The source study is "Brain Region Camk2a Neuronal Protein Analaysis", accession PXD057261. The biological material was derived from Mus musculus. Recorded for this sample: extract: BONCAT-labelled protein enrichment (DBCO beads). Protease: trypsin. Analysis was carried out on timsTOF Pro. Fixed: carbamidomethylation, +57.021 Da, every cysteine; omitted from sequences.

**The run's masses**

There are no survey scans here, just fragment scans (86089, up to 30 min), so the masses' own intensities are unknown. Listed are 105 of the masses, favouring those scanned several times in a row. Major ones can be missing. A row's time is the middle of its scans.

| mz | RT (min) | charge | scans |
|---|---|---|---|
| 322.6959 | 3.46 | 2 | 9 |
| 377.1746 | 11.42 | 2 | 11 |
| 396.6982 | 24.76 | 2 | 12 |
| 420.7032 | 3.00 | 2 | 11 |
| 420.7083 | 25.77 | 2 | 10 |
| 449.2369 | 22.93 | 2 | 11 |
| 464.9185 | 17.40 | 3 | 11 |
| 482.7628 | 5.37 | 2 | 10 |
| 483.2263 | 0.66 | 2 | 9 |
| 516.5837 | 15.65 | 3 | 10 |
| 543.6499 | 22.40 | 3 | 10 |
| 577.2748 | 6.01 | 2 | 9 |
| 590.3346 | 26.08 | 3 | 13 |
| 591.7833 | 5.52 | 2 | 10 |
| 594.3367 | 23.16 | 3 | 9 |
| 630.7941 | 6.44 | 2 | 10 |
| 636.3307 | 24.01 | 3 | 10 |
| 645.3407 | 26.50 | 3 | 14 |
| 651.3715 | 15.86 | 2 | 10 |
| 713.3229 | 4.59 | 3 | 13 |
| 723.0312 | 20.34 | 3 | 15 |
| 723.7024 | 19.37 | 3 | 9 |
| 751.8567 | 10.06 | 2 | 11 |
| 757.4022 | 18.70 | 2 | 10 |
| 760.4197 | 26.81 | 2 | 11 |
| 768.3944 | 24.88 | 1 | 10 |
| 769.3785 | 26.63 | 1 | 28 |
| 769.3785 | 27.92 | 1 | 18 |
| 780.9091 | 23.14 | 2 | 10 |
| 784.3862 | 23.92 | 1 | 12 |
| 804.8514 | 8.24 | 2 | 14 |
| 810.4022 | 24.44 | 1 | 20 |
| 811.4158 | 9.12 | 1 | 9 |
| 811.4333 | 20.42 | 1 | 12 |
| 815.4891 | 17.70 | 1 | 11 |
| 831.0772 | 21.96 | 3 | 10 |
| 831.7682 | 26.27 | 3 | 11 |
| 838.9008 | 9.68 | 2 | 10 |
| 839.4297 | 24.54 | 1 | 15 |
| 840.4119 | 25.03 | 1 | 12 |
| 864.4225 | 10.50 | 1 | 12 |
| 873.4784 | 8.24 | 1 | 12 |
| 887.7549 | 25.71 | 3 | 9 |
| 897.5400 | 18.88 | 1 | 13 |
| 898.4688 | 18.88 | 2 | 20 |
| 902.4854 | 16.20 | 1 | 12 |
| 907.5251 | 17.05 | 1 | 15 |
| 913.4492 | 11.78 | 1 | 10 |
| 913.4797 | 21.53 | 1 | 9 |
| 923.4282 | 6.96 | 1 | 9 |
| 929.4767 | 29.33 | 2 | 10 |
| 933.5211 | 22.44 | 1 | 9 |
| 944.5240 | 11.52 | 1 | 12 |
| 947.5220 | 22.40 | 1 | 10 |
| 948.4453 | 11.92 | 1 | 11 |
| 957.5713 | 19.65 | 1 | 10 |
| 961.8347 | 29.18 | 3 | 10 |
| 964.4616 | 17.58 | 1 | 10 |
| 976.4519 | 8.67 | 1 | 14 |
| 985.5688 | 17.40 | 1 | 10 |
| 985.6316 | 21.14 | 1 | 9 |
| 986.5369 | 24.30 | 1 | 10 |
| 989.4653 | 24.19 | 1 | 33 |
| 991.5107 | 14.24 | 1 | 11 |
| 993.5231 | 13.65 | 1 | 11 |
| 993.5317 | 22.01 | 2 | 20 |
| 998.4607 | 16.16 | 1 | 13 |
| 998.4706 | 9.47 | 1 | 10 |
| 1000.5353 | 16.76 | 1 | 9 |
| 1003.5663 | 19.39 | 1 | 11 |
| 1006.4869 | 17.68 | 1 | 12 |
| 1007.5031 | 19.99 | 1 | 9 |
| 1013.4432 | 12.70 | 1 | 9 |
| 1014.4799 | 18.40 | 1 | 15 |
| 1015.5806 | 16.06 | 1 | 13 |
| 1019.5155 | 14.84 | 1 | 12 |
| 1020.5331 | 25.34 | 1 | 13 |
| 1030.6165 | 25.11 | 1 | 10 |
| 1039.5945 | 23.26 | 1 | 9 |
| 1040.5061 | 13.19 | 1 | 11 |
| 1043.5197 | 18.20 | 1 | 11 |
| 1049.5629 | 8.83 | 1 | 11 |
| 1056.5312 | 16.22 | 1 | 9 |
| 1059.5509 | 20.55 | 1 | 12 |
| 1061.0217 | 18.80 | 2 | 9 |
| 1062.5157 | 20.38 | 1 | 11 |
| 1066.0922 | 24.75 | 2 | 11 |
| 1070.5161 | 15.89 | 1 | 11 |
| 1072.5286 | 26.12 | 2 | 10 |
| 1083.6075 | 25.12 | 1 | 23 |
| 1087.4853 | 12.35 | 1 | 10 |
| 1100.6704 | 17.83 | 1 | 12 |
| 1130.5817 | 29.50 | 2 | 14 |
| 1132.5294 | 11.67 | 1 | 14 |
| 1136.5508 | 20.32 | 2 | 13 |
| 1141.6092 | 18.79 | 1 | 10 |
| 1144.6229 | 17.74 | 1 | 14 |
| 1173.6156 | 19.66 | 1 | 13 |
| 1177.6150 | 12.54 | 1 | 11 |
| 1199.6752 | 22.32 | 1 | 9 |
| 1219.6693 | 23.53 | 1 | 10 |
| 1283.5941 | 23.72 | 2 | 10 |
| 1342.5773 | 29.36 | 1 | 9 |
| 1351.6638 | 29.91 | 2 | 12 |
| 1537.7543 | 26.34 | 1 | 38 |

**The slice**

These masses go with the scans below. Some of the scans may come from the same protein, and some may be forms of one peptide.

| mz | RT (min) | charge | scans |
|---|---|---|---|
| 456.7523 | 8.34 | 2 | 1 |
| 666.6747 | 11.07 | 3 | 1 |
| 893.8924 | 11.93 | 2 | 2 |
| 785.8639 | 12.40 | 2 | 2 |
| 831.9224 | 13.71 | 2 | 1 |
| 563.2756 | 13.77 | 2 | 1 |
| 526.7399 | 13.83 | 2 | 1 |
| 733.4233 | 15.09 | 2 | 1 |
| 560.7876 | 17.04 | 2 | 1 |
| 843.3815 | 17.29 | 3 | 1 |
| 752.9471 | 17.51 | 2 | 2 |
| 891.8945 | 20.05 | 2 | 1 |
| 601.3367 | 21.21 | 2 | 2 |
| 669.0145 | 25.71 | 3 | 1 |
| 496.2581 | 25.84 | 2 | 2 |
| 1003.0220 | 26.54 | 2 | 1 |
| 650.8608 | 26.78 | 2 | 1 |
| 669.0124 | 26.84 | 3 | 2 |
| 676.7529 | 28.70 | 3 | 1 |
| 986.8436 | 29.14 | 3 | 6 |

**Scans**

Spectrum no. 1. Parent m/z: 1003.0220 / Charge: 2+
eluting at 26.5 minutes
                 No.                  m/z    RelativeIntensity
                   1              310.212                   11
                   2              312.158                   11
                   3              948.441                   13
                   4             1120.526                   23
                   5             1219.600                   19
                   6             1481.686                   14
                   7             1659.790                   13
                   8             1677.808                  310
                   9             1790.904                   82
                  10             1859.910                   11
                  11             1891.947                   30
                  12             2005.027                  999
Best hit: ITLPVDFVTAD[-18.0106]KFDENAK [15%]; or ITLPVDFVTADKFD[-18.0106]ENAK [15%]; or ITLPVDFVTADKFDE[-18.0106]NAK [5%]; or other [65%]
The doubt is over which residue is modified.
Fragment assignments (best match): 948.44 = y8, 1120.53 = y10, 1219.60 = y11, 1481.69 = y13, 1677.81 = y15, 1790.90 = y16, 1891.95 = y17, 1659.79 = y15-H2O, 310.21 = b3-H2O, 2005.03 = precursor, 312.16 = internal PVD

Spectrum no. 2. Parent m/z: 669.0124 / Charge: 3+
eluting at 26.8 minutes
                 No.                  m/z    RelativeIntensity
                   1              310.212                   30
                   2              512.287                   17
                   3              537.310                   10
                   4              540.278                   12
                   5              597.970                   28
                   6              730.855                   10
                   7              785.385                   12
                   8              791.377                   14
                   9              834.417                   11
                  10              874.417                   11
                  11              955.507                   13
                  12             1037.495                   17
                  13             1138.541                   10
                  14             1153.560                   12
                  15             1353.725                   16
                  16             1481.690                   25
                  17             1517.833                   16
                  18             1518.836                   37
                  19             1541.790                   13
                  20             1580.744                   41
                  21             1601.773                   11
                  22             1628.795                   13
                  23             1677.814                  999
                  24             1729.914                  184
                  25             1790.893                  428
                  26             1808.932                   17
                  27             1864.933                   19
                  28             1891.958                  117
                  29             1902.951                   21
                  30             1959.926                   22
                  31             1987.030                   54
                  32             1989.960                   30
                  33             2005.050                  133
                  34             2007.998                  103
Best hit: ITLPVD[-18.0106]FVTADKFDENAK [35%]; or other [65%]
Fragment assignments: 1037.50 = y9, 1138.54 = y10, 1481.69 = y13, 1580.74 = y14, 1677.81 = y15, 1790.89 = y16, 1891.96 = y17, 310.21 = b3-H2O

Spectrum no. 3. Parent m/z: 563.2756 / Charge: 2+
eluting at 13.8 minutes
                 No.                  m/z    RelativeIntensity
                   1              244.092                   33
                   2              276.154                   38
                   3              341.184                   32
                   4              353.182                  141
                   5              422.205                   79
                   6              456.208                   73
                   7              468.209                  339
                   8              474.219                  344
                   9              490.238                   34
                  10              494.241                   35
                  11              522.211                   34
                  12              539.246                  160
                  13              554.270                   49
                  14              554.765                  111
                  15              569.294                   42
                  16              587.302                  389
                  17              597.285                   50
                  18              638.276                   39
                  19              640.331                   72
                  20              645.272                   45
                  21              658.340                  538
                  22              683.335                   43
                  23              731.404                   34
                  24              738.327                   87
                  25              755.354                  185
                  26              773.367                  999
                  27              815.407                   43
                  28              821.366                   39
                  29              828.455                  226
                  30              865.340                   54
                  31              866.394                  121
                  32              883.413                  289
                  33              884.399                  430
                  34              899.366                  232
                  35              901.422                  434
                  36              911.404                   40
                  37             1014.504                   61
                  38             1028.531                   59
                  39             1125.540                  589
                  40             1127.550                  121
Best hit: [-17.0265]-QLQSLCHEK [98%]
Fragment assignments: 276.15 = y2, 773.37 = y6, 901.42 = y7, 1014.50 = y8, 353.18 = b3, 755.35 = y6-H2O, 883.41 = y7-H2O, 884.40 = y7-NH3, 422.21 = b4-H2O, 554.27 = precursor-H2O++, 554.77 = precursor-NH3++, 1125.54 = precursor

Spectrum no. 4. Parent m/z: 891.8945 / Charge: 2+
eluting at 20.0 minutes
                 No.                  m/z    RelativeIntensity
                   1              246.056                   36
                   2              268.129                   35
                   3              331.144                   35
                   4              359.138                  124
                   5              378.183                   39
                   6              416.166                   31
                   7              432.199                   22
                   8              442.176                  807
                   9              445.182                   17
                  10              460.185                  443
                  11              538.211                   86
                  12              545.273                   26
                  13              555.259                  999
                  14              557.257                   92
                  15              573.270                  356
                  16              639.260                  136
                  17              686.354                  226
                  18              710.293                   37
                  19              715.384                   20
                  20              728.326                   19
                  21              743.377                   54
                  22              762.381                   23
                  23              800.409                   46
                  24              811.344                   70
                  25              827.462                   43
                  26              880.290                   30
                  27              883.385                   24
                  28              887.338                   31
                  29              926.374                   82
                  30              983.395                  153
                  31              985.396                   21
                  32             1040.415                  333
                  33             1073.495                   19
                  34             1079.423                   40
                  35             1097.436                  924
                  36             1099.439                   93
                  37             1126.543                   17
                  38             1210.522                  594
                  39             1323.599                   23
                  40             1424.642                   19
Best hit: [+27.9949]-GCITIIGGGDTATCCAK [90%]
Fragment assignments: 378.18 = y3, 538.21 = y4, 639.26 = y5, 710.29 = y6, 811.34 = y7, 926.37 = y8, 983.40 = y9, 1040.42 = y10, 1097.44 = y11, 1210.52 = y12, 1323.60 = y13, 1424.64 = y14, 246.06 = b2, 359.14 = b3, 460.19 = b4, 573.27 = b5, 686.35 = b6, 743.38 = b7, 1073.50 = b11, 1079.42 = y11-H2O, 442.18 = b4-H2O, 555.26 = b5-H2O, 331.14 = a3, 545.27 = a5, 715.38 = a7, 883.39 = precursor-NH3++

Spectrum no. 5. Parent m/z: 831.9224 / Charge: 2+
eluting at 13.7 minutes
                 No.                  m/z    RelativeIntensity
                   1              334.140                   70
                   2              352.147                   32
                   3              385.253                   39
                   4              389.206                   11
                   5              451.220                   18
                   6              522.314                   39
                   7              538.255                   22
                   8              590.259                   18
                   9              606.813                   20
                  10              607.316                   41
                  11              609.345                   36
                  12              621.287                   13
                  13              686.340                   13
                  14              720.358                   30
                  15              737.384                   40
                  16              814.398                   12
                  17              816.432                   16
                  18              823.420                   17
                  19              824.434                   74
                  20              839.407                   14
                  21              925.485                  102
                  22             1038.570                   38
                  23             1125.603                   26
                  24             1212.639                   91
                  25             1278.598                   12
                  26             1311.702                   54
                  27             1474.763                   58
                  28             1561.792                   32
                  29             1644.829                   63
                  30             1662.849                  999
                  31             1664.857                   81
Best hit: TSYVSSLTSQSHPLR [99%]
Fragment assignments: 385.25 = y3, 522.31 = y4, 609.35 = y5, 824.43 = y7, 925.49 = y8, 1038.57 = y9, 1125.60 = y10, 1212.64 = y11, 606.81 = y11++, 1311.70 = y12, 1474.76 = y13, 1561.79 = y14, 352.15 = b3, 451.22 = b4, 538.26 = b5, 839.41 = b8, 1278.60 = b12, 334.14 = b3-H2O, 720.36 = b7-H2O, 823.42 = precursor-NH3++, 1662.85 = precursor

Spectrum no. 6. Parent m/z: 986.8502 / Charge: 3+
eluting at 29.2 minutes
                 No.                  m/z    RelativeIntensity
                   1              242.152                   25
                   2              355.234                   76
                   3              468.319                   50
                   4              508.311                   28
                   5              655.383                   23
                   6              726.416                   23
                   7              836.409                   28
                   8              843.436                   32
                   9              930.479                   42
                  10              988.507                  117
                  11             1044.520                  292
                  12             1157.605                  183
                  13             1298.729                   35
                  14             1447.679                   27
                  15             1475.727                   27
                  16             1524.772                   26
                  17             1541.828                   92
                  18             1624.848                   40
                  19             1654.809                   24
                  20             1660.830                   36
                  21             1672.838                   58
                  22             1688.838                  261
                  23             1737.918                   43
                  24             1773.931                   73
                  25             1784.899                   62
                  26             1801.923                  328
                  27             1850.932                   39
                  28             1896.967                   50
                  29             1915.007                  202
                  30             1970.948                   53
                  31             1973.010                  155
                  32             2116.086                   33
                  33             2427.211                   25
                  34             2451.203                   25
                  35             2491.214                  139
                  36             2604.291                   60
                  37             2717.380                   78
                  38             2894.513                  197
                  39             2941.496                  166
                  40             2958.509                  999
Best hit: IQLINNM[+15.9949]LDKVNEMIIGGGM[+31.9898]AFTFLK [35%]; or other [65%]
Fragment assignments: 508.31 = y4, 655.38 = y5, 726.42 = y6, 1660.83 = y15, 2116.09 = y19, 2491.21 = y22, 2604.29 = y23, 2717.38 = y24, 242.15 = b2, 355.23 = b3, 468.32 = b4, 843.44 = b7, 1298.73 = b11, 1541.83 = b13, 1672.84 = b14, 2451.20 = b22, 2427.21 = y22-CH4SO, 1524.77 = b13-NH3, 1654.81 = b14-H2O, 2958.51 = precursor

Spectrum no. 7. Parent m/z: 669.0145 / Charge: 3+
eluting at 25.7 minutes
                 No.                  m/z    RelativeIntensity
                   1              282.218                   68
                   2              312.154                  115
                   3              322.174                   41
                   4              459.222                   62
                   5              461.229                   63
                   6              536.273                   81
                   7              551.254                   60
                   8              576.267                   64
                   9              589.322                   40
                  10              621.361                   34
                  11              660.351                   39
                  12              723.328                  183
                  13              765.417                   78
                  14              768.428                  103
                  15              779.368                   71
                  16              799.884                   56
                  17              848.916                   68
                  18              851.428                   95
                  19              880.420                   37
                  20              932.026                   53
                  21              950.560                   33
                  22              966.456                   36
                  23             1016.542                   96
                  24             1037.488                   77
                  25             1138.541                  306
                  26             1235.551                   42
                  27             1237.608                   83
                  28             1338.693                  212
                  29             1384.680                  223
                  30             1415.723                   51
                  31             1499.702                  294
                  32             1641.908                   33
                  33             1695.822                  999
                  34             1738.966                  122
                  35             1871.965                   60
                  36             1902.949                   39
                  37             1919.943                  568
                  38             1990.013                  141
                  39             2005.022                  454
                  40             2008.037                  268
Best hit: IT[-18.0106]LPVDFVTADKFDENAK [85%]; or other [15%]
Fragment assignments: 461.23 = y4, 576.27 = y5, 723.33 = y6, 851.43 = y7, 966.46 = y8, 1037.49 = y9, 1138.54 = y10, 1237.61 = y11, 1384.68 = y12, 1499.70 = y13, 799.88 = y14++, 1695.82 = y15, 621.36 = b6, 768.43 = b7, 282.22 = a3, 2005.02 = precursor, 312.15 = internal PVD, 459.22 = internal PVDF

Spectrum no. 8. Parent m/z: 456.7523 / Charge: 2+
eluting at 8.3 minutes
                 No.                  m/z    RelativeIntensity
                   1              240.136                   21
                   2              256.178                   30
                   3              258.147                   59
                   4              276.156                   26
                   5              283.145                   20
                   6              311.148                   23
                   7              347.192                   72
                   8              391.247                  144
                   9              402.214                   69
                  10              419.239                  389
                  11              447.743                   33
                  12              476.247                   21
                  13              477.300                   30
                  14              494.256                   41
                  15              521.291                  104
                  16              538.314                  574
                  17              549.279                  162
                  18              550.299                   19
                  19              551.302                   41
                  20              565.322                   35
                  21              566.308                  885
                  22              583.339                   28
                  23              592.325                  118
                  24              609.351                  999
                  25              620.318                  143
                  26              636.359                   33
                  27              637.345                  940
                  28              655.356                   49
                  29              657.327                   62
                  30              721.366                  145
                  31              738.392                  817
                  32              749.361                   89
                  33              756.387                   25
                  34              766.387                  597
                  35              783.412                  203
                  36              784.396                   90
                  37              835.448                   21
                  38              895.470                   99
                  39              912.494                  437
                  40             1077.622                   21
Best hit: RVYFAEK [99%]
Fragment assignments: 276.16 = y2, 347.19 = y3, 494.26 = y4, 657.33 = y5, 756.39 = y6, 256.18 = b2, 419.24 = b3, 566.31 = b4, 637.35 = b5, 766.39 = b6, 258.15 = y2-H2O, 476.25 = y4-H2O, 738.39 = y6-H2O, 402.21 = b3-NH3, 549.28 = b4-NH3, 620.32 = b5-NH3, 749.36 = b6-NH3, 391.25 = a3, 538.31 = a4, 609.35 = a5, 447.74 = precursor-H2O++, 912.49 = precursor

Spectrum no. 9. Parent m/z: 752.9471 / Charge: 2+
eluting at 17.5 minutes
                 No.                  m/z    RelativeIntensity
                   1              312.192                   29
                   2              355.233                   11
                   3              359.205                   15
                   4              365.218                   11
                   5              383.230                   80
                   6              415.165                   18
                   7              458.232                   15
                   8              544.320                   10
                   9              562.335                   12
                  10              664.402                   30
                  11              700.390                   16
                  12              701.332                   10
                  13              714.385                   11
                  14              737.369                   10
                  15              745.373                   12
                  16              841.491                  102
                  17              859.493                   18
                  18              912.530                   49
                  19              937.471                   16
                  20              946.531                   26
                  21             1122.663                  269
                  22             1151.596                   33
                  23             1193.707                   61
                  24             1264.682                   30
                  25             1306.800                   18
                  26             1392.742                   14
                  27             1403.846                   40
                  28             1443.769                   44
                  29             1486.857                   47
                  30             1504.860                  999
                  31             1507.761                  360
Best hit: TPLAPLAPSLGKPSR [99%]
Fragment assignments: 359.21 = y3, 544.32 = y5, 841.49 = y8, 912.53 = y9, 1122.66 = y11, 1193.71 = y12, 1306.80 = y13, 1403.85 = y14, 312.19 = b3, 383.23 = b4, 664.40 = b7, 365.22 = b4-H2O, 355.23 = a4

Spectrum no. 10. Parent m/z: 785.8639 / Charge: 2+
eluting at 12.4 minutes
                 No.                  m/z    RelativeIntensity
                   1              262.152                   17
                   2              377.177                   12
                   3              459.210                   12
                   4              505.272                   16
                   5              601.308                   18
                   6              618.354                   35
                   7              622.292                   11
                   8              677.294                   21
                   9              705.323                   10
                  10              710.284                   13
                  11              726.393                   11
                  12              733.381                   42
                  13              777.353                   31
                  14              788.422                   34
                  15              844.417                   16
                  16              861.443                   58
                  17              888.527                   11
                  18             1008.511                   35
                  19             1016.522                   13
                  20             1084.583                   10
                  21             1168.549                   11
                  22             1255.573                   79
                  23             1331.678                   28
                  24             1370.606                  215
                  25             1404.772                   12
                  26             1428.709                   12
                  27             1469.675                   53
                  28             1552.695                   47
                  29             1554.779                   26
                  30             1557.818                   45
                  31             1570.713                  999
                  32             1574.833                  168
Best hit: TVDSCFQDLKDSR [99%]
Fragment assignments: 262.15 = y2, 377.18 = y3, 505.27 = y4, 618.35 = y5, 733.38 = y6, 861.44 = y7, 1008.51 = y8, 1168.55 = y9, 1255.57 = y10, 1370.61 = y11, 1469.68 = y12, 710.28 = b6, 844.42 = y7-NH3, 677.29 = y11-NH3++, 777.35 = precursor-NH3++, 1570.71 = precursor

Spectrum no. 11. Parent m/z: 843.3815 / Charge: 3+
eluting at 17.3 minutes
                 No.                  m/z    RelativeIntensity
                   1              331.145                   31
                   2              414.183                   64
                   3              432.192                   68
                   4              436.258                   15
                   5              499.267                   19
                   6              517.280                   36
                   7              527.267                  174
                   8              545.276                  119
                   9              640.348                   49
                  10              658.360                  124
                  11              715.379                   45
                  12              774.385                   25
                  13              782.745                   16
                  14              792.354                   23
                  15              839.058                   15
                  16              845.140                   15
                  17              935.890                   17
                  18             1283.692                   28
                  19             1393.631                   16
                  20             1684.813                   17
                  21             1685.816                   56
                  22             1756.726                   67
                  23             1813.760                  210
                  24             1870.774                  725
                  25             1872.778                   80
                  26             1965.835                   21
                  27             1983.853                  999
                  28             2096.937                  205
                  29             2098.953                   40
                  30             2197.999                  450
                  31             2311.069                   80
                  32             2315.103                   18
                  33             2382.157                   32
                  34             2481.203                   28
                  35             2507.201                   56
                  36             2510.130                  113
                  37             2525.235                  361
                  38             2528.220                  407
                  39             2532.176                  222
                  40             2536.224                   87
Best hit: GCITIIGGGDTATCCAKWNTEDK [90%]
Fragment assignments: 792.35 = y6, 1756.73 = y15, 1813.76 = y16, 1870.77 = y17, 935.89 = y17++, 1983.85 = y18, 2096.94 = y19, 2198.00 = y20, 2311.07 = y21, 331.15 = b3, 432.19 = b4, 545.28 = b5, 658.36 = b6, 715.38 = b7, 1965.84 = y18-H2O, 414.18 = b4-H2O, 527.27 = b5-H2O, 640.35 = b6-H2O, 517.28 = a5

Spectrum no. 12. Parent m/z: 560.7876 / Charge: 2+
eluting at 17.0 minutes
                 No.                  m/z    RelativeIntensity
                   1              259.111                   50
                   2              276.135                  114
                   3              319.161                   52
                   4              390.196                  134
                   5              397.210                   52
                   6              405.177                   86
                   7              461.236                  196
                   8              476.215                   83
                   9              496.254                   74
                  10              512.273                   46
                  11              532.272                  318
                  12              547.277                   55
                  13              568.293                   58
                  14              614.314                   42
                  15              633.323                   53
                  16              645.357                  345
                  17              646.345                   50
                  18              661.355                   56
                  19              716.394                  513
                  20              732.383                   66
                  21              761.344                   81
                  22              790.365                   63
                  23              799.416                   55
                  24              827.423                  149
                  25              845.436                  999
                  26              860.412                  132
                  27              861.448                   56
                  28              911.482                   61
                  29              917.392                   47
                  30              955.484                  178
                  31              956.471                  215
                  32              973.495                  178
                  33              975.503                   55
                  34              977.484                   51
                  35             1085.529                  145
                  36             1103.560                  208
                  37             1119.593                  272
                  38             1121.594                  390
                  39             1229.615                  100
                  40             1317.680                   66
Best hit: FQEALAAAGDK [99%]
Fragment assignments: 319.16 = y3, 390.20 = y4, 461.24 = y5, 532.27 = y6, 645.36 = y7, 716.39 = y8, 845.44 = y9, 973.50 = y10, 276.14 = b2, 405.18 = b3, 476.22 = b4, 827.42 = y9-H2O, 955.48 = y10-H2O, 956.47 = y10-NH3, 259.11 = b2-NH3

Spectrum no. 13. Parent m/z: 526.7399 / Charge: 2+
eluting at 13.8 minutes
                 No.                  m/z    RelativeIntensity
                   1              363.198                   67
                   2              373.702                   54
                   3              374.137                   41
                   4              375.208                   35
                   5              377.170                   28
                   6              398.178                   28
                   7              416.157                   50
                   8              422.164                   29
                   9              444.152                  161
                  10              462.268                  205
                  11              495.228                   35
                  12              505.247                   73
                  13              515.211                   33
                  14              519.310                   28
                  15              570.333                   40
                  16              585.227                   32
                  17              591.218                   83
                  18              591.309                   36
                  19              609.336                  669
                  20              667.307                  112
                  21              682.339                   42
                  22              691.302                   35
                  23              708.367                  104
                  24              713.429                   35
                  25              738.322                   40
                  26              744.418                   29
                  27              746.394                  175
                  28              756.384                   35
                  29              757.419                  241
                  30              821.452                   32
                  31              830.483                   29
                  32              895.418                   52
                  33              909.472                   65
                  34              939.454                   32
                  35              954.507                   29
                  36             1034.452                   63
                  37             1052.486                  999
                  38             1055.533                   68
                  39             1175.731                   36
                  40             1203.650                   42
Best hit: [+27.9949]-DYHFVTSR [85%]; or other [15%]
Fragment assignments: 363.20 = y3, 462.27 = y4, 609.34 = y5, 746.39 = y6, 373.70 = y6++, 444.15 = b3, 591.22 = b4, 416.16 = a3, 1052.49 = precursor

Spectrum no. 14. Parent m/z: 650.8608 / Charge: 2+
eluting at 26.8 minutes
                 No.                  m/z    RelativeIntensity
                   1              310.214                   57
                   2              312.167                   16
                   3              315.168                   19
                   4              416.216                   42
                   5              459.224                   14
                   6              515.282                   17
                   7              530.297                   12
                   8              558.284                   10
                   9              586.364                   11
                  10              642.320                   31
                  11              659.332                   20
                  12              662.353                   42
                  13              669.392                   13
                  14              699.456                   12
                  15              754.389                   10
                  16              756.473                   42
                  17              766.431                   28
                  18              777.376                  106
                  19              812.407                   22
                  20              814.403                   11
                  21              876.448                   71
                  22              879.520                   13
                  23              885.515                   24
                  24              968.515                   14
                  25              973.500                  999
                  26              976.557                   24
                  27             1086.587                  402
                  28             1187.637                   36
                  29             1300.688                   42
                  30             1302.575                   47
Best hit: ITLPVDFVTAD[-18.0106]K [80%]; or ITLPVDFVT[-18.0106]ADK [5%]
The doubt is over which residue is modified.
Fragment assignments (best match): 315.17 = y3, 416.22 = y4, 515.28 = y5, 662.35 = y6, 777.38 = y7, 876.45 = y8, 973.50 = y9, 1086.59 = y10, 1187.64 = y11, 885.52 = b8, 310.21 = b3-H2O, 459.22 = internal PVDF

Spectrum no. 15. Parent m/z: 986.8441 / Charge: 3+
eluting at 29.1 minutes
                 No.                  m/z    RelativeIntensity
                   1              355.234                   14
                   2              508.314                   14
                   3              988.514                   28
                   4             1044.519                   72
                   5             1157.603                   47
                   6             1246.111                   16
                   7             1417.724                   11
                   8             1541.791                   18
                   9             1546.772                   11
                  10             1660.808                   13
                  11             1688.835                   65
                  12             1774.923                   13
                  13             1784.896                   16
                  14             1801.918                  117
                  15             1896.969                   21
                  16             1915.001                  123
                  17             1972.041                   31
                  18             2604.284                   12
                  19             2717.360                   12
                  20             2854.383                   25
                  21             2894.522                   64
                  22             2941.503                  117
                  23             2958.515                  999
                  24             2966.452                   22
Best hit: IQLINNM[+31.9898]LDKVNEMIIGGGM[+15.9949]AFTFLK [25%]; or IQLINNMLDKVNEM[+31.9898]IIGGGM[+15.9949]AFTFLK [10%]; or other [65%]
The doubt is over which residue is modified.
Fragment assignments (best match): 508.31 = y4, 1044.52 = y10, 1157.60 = y11, 1246.11 = y22++, 2604.28 = y23, 2717.36 = y24, 355.23 = b3, 1688.84 = b14, 1801.92 = b15, 1915.00 = b16, 1972.04 = b17, 1784.90 = b15-NH3, 2958.52 = precursor

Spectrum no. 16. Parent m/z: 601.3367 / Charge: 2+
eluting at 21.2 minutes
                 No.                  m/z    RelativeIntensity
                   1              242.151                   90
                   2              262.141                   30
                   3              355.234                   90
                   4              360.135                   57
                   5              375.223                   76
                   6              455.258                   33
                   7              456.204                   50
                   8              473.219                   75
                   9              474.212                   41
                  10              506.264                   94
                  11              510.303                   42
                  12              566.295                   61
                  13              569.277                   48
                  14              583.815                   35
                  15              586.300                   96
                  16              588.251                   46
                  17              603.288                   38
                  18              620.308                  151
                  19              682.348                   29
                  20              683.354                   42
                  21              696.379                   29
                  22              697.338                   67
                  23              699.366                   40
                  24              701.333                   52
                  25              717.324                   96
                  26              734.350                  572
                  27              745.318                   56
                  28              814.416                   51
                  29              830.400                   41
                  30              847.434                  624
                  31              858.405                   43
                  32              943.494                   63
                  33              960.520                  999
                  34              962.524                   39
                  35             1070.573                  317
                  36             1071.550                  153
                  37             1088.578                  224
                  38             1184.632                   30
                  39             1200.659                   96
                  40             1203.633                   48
Best hit: IQLINNMLDK [99%]
Fragment assignments: 262.14 = y2, 375.22 = y3, 506.26 = y4, 620.31 = y5, 734.35 = y6, 847.43 = y7, 960.52 = y8, 1088.58 = y9, 242.15 = b2, 355.23 = b3, 717.32 = y6-NH3, 830.40 = y7-NH3, 943.49 = y8-NH3, 1070.57 = y9-H2O, 1071.55 = y9-NH3, 360.14 = internal NNM, 455.26 = internal LINN, 473.22 = internal INNM

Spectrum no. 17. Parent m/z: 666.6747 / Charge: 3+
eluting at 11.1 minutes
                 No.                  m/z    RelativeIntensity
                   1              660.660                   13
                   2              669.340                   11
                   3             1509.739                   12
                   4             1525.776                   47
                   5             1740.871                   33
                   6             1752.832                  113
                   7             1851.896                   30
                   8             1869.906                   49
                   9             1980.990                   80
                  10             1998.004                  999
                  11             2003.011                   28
Best hit: KENTPLLNCARPDQDVK [90%]
Fragment assignments: 1525.78 = y13, 1740.87 = y15, 1869.91 = y16, 1509.74 = b13, 1752.83 = b15, 1851.90 = b16, 1998.00 = precursor, 669.34 = internal PLLNCA

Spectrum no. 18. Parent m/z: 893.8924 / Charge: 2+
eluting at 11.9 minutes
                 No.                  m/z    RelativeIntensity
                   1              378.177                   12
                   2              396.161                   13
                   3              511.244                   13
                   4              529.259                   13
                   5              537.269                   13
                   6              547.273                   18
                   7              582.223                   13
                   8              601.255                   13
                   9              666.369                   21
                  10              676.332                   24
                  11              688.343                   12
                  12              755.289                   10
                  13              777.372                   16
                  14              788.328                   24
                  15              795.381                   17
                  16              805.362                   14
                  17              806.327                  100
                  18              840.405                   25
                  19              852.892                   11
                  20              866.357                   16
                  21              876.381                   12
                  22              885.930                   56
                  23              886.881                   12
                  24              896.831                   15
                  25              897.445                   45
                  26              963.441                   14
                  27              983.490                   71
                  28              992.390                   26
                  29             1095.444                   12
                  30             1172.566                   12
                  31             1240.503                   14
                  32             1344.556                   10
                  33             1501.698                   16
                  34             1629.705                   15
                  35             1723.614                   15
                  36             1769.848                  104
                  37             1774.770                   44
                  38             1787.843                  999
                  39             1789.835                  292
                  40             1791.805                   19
Best hit: ASSVTTFTGEP[+15.9949]NM[+15.9949]CPR [20%]; or ASSVTTFTGEPNM[+15.9949]CP[+15.9949]R [20%]; or other [60%]
The doubt is over which residue is modified.
Fragment assignments (best match): 806.33 = y6, 992.39 = y8, 1240.50 = y10, 547.27 = b6, 795.38 = b8, 529.26 = b6-H2O, 676.33 = b7-H2O, 777.37 = b8-H2O, 963.44 = b10-H2O

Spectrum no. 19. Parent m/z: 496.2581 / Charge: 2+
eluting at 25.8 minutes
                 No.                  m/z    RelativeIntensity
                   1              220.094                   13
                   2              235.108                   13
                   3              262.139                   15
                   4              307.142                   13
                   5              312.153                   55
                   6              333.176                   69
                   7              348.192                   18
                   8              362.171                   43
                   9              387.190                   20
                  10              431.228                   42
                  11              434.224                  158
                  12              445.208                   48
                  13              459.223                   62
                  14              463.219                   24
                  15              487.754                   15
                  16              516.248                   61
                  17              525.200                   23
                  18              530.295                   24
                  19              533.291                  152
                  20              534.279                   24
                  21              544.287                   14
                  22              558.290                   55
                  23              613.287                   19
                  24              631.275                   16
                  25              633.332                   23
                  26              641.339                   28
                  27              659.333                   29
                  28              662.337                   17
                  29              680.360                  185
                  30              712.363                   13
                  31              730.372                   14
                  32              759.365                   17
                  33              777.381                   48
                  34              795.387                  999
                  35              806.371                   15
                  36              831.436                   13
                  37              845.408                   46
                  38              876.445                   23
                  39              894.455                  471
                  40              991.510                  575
Best hit: PVDFVTADK [99%]
Fragment assignments: 262.14 = y2, 333.18 = y3, 434.22 = y4, 533.29 = y5, 680.36 = y6, 795.39 = y7, 894.46 = y8, 312.15 = b3, 459.22 = b4, 558.29 = b5, 659.33 = b6, 730.37 = b7, 845.41 = b8, 777.38 = y7-H2O, 876.45 = y8-H2O, 712.36 = b7-H2O, 431.23 = a4, 530.30 = a5, 991.51 = precursor, 348.19 = internal FVT, 362.17 = internal VDF, 463.22 = internal DFVT

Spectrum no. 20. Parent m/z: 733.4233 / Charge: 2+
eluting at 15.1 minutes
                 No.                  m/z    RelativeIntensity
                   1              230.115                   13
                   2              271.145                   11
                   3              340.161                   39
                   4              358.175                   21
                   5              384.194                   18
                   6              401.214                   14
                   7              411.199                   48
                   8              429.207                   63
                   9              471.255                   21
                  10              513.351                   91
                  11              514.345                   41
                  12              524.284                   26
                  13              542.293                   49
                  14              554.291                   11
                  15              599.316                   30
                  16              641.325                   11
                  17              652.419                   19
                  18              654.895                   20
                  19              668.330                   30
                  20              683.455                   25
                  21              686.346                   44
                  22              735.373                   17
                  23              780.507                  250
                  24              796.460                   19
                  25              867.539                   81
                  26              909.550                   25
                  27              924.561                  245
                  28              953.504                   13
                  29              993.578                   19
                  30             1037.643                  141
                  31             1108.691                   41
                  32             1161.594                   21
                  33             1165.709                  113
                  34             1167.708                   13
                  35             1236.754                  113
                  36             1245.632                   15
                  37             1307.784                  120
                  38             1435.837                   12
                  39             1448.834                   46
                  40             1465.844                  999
Best hit: SAAAGALGSPGLPLRK [99%]
Fragment assignments: 513.35 = y4, 683.46 = y6, 780.51 = y7, 867.54 = y8, 924.56 = y9, 1037.64 = y10, 1108.69 = y11, 1165.71 = y12, 1236.75 = y13, 1307.78 = y14, 230.12 = b3, 358.18 = b5, 429.21 = b6, 542.29 = b7, 599.32 = b8, 686.35 = b9, 953.50 = b12, 340.16 = b5-H2O, 411.20 = b6-H2O, 524.28 = b7-H2O, 668.33 = b9-H2O, 401.21 = a6, 1465.84 = precursor

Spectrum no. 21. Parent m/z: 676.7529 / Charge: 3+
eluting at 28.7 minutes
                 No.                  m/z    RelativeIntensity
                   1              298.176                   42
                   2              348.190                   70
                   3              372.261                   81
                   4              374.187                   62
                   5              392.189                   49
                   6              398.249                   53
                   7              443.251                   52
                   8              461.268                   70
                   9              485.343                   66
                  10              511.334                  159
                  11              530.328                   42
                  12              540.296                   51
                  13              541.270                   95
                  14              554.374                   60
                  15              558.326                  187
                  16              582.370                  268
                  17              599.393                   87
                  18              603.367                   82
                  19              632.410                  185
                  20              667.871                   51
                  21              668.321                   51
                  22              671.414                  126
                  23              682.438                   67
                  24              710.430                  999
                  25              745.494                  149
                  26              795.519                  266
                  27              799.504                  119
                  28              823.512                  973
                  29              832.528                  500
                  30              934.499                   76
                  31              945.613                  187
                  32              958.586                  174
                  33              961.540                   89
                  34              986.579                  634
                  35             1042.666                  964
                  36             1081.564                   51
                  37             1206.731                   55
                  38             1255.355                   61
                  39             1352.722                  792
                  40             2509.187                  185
Best hit: RLQIAQLYPISIFIKPK [99%]
Fragment assignments: 372.26 = y3, 485.34 = y4, 632.41 = y5, 745.49 = y6, 832.53 = y7, 945.61 = y8, 1042.67 = y9, 603.37 = y10++, 398.25 = b3, 511.33 = b4, 582.37 = b5, 710.43 = b6, 823.51 = b7, 986.58 = b8, 554.37 = a5, 682.44 = a6, 795.52 = a7, 958.59 = a8, 298.18 = internal PIS, 348.19 = internal SIF, 558.33 = internal PISIF, 671.41 = internal PISIFI

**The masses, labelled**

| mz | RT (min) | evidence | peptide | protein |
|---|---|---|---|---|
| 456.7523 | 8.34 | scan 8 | RVYFAEK | Crip2 |
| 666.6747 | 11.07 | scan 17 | KENTPLLNCARPDQDVK | Efnb2 |
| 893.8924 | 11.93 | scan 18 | ASSVTTFTGEP[+15.9949]NM[+15.9949]CPR (only a guess) | Crip2, if the peptide is right |
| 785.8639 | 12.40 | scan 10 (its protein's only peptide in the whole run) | TVDSCFQDLKDSR | Lztfl1 (rests on one peptide) |
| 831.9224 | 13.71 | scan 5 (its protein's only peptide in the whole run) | TSYVSSLTSQSHPLR | Cacna1b (rests on one peptide) |
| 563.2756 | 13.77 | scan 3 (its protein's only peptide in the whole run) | [-17.0265]-QLQSLCHEK | Gvin3 (rests on one peptide) |
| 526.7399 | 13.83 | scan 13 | [+27.9949]-DYHFVTSR | Dlg1 |
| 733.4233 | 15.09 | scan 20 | SAAAGALGSPGLPLRK | Ppfia3 |
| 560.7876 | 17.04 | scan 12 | FQEALAAAGDK | Txn |
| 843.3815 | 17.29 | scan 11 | GCITIIGGGDTATCCAKWNTEDK | Pgk1 |
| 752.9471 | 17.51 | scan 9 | TPLAPLAPSLGKPSR | Nav1 |
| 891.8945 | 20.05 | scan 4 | [+27.9949]-GCITIIGGGDTATCCAK | Pgk1 |
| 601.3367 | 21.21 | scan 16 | IQLINNMLDK | Pgk1 |
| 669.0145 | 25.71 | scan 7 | IT[-18.0106]LPVDFVTADKFDENAK | Pgk1 |
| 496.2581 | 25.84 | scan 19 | PVDFVTADK | Pgk1 |
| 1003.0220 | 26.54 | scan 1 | ITLPVDFVTAD[-18.0106]KFDENAK (only a guess) | Pgk1, if the peptide is right |
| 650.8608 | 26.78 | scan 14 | ITLPVDFVTAD[-18.0106]K (site uncertain) | Pgk1 |
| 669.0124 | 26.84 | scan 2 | ITLPVD[-18.0106]FVTADKFDENAK (only a guess) | Pgk1, if the peptide is right |
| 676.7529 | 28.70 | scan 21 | RLQIAQLYPISIFIKPK | Dlg1 |
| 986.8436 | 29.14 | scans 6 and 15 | IQLINNM[+15.9949]LDKVNEMIIGGGM[+31.9898]AFTFLK (only a guess) | Pgk1, if the peptide is right |

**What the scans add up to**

- Scans 4, 7, 11, 14, 16 and 19: 6 peptides of Phosphoglycerate kinase 1 (Pgk1, P09411). These scans cover residues 221-230, 280-297 and 366-388 of its 417 residues. Scans 1, 2, 6 and 15 may belong here too.
- Scans 13 and 21: 2 peptides of Disks large homolog 1 (Dlg1, Q811D0). These scans cover residues 760-767 and 818-834 of its 905 residues.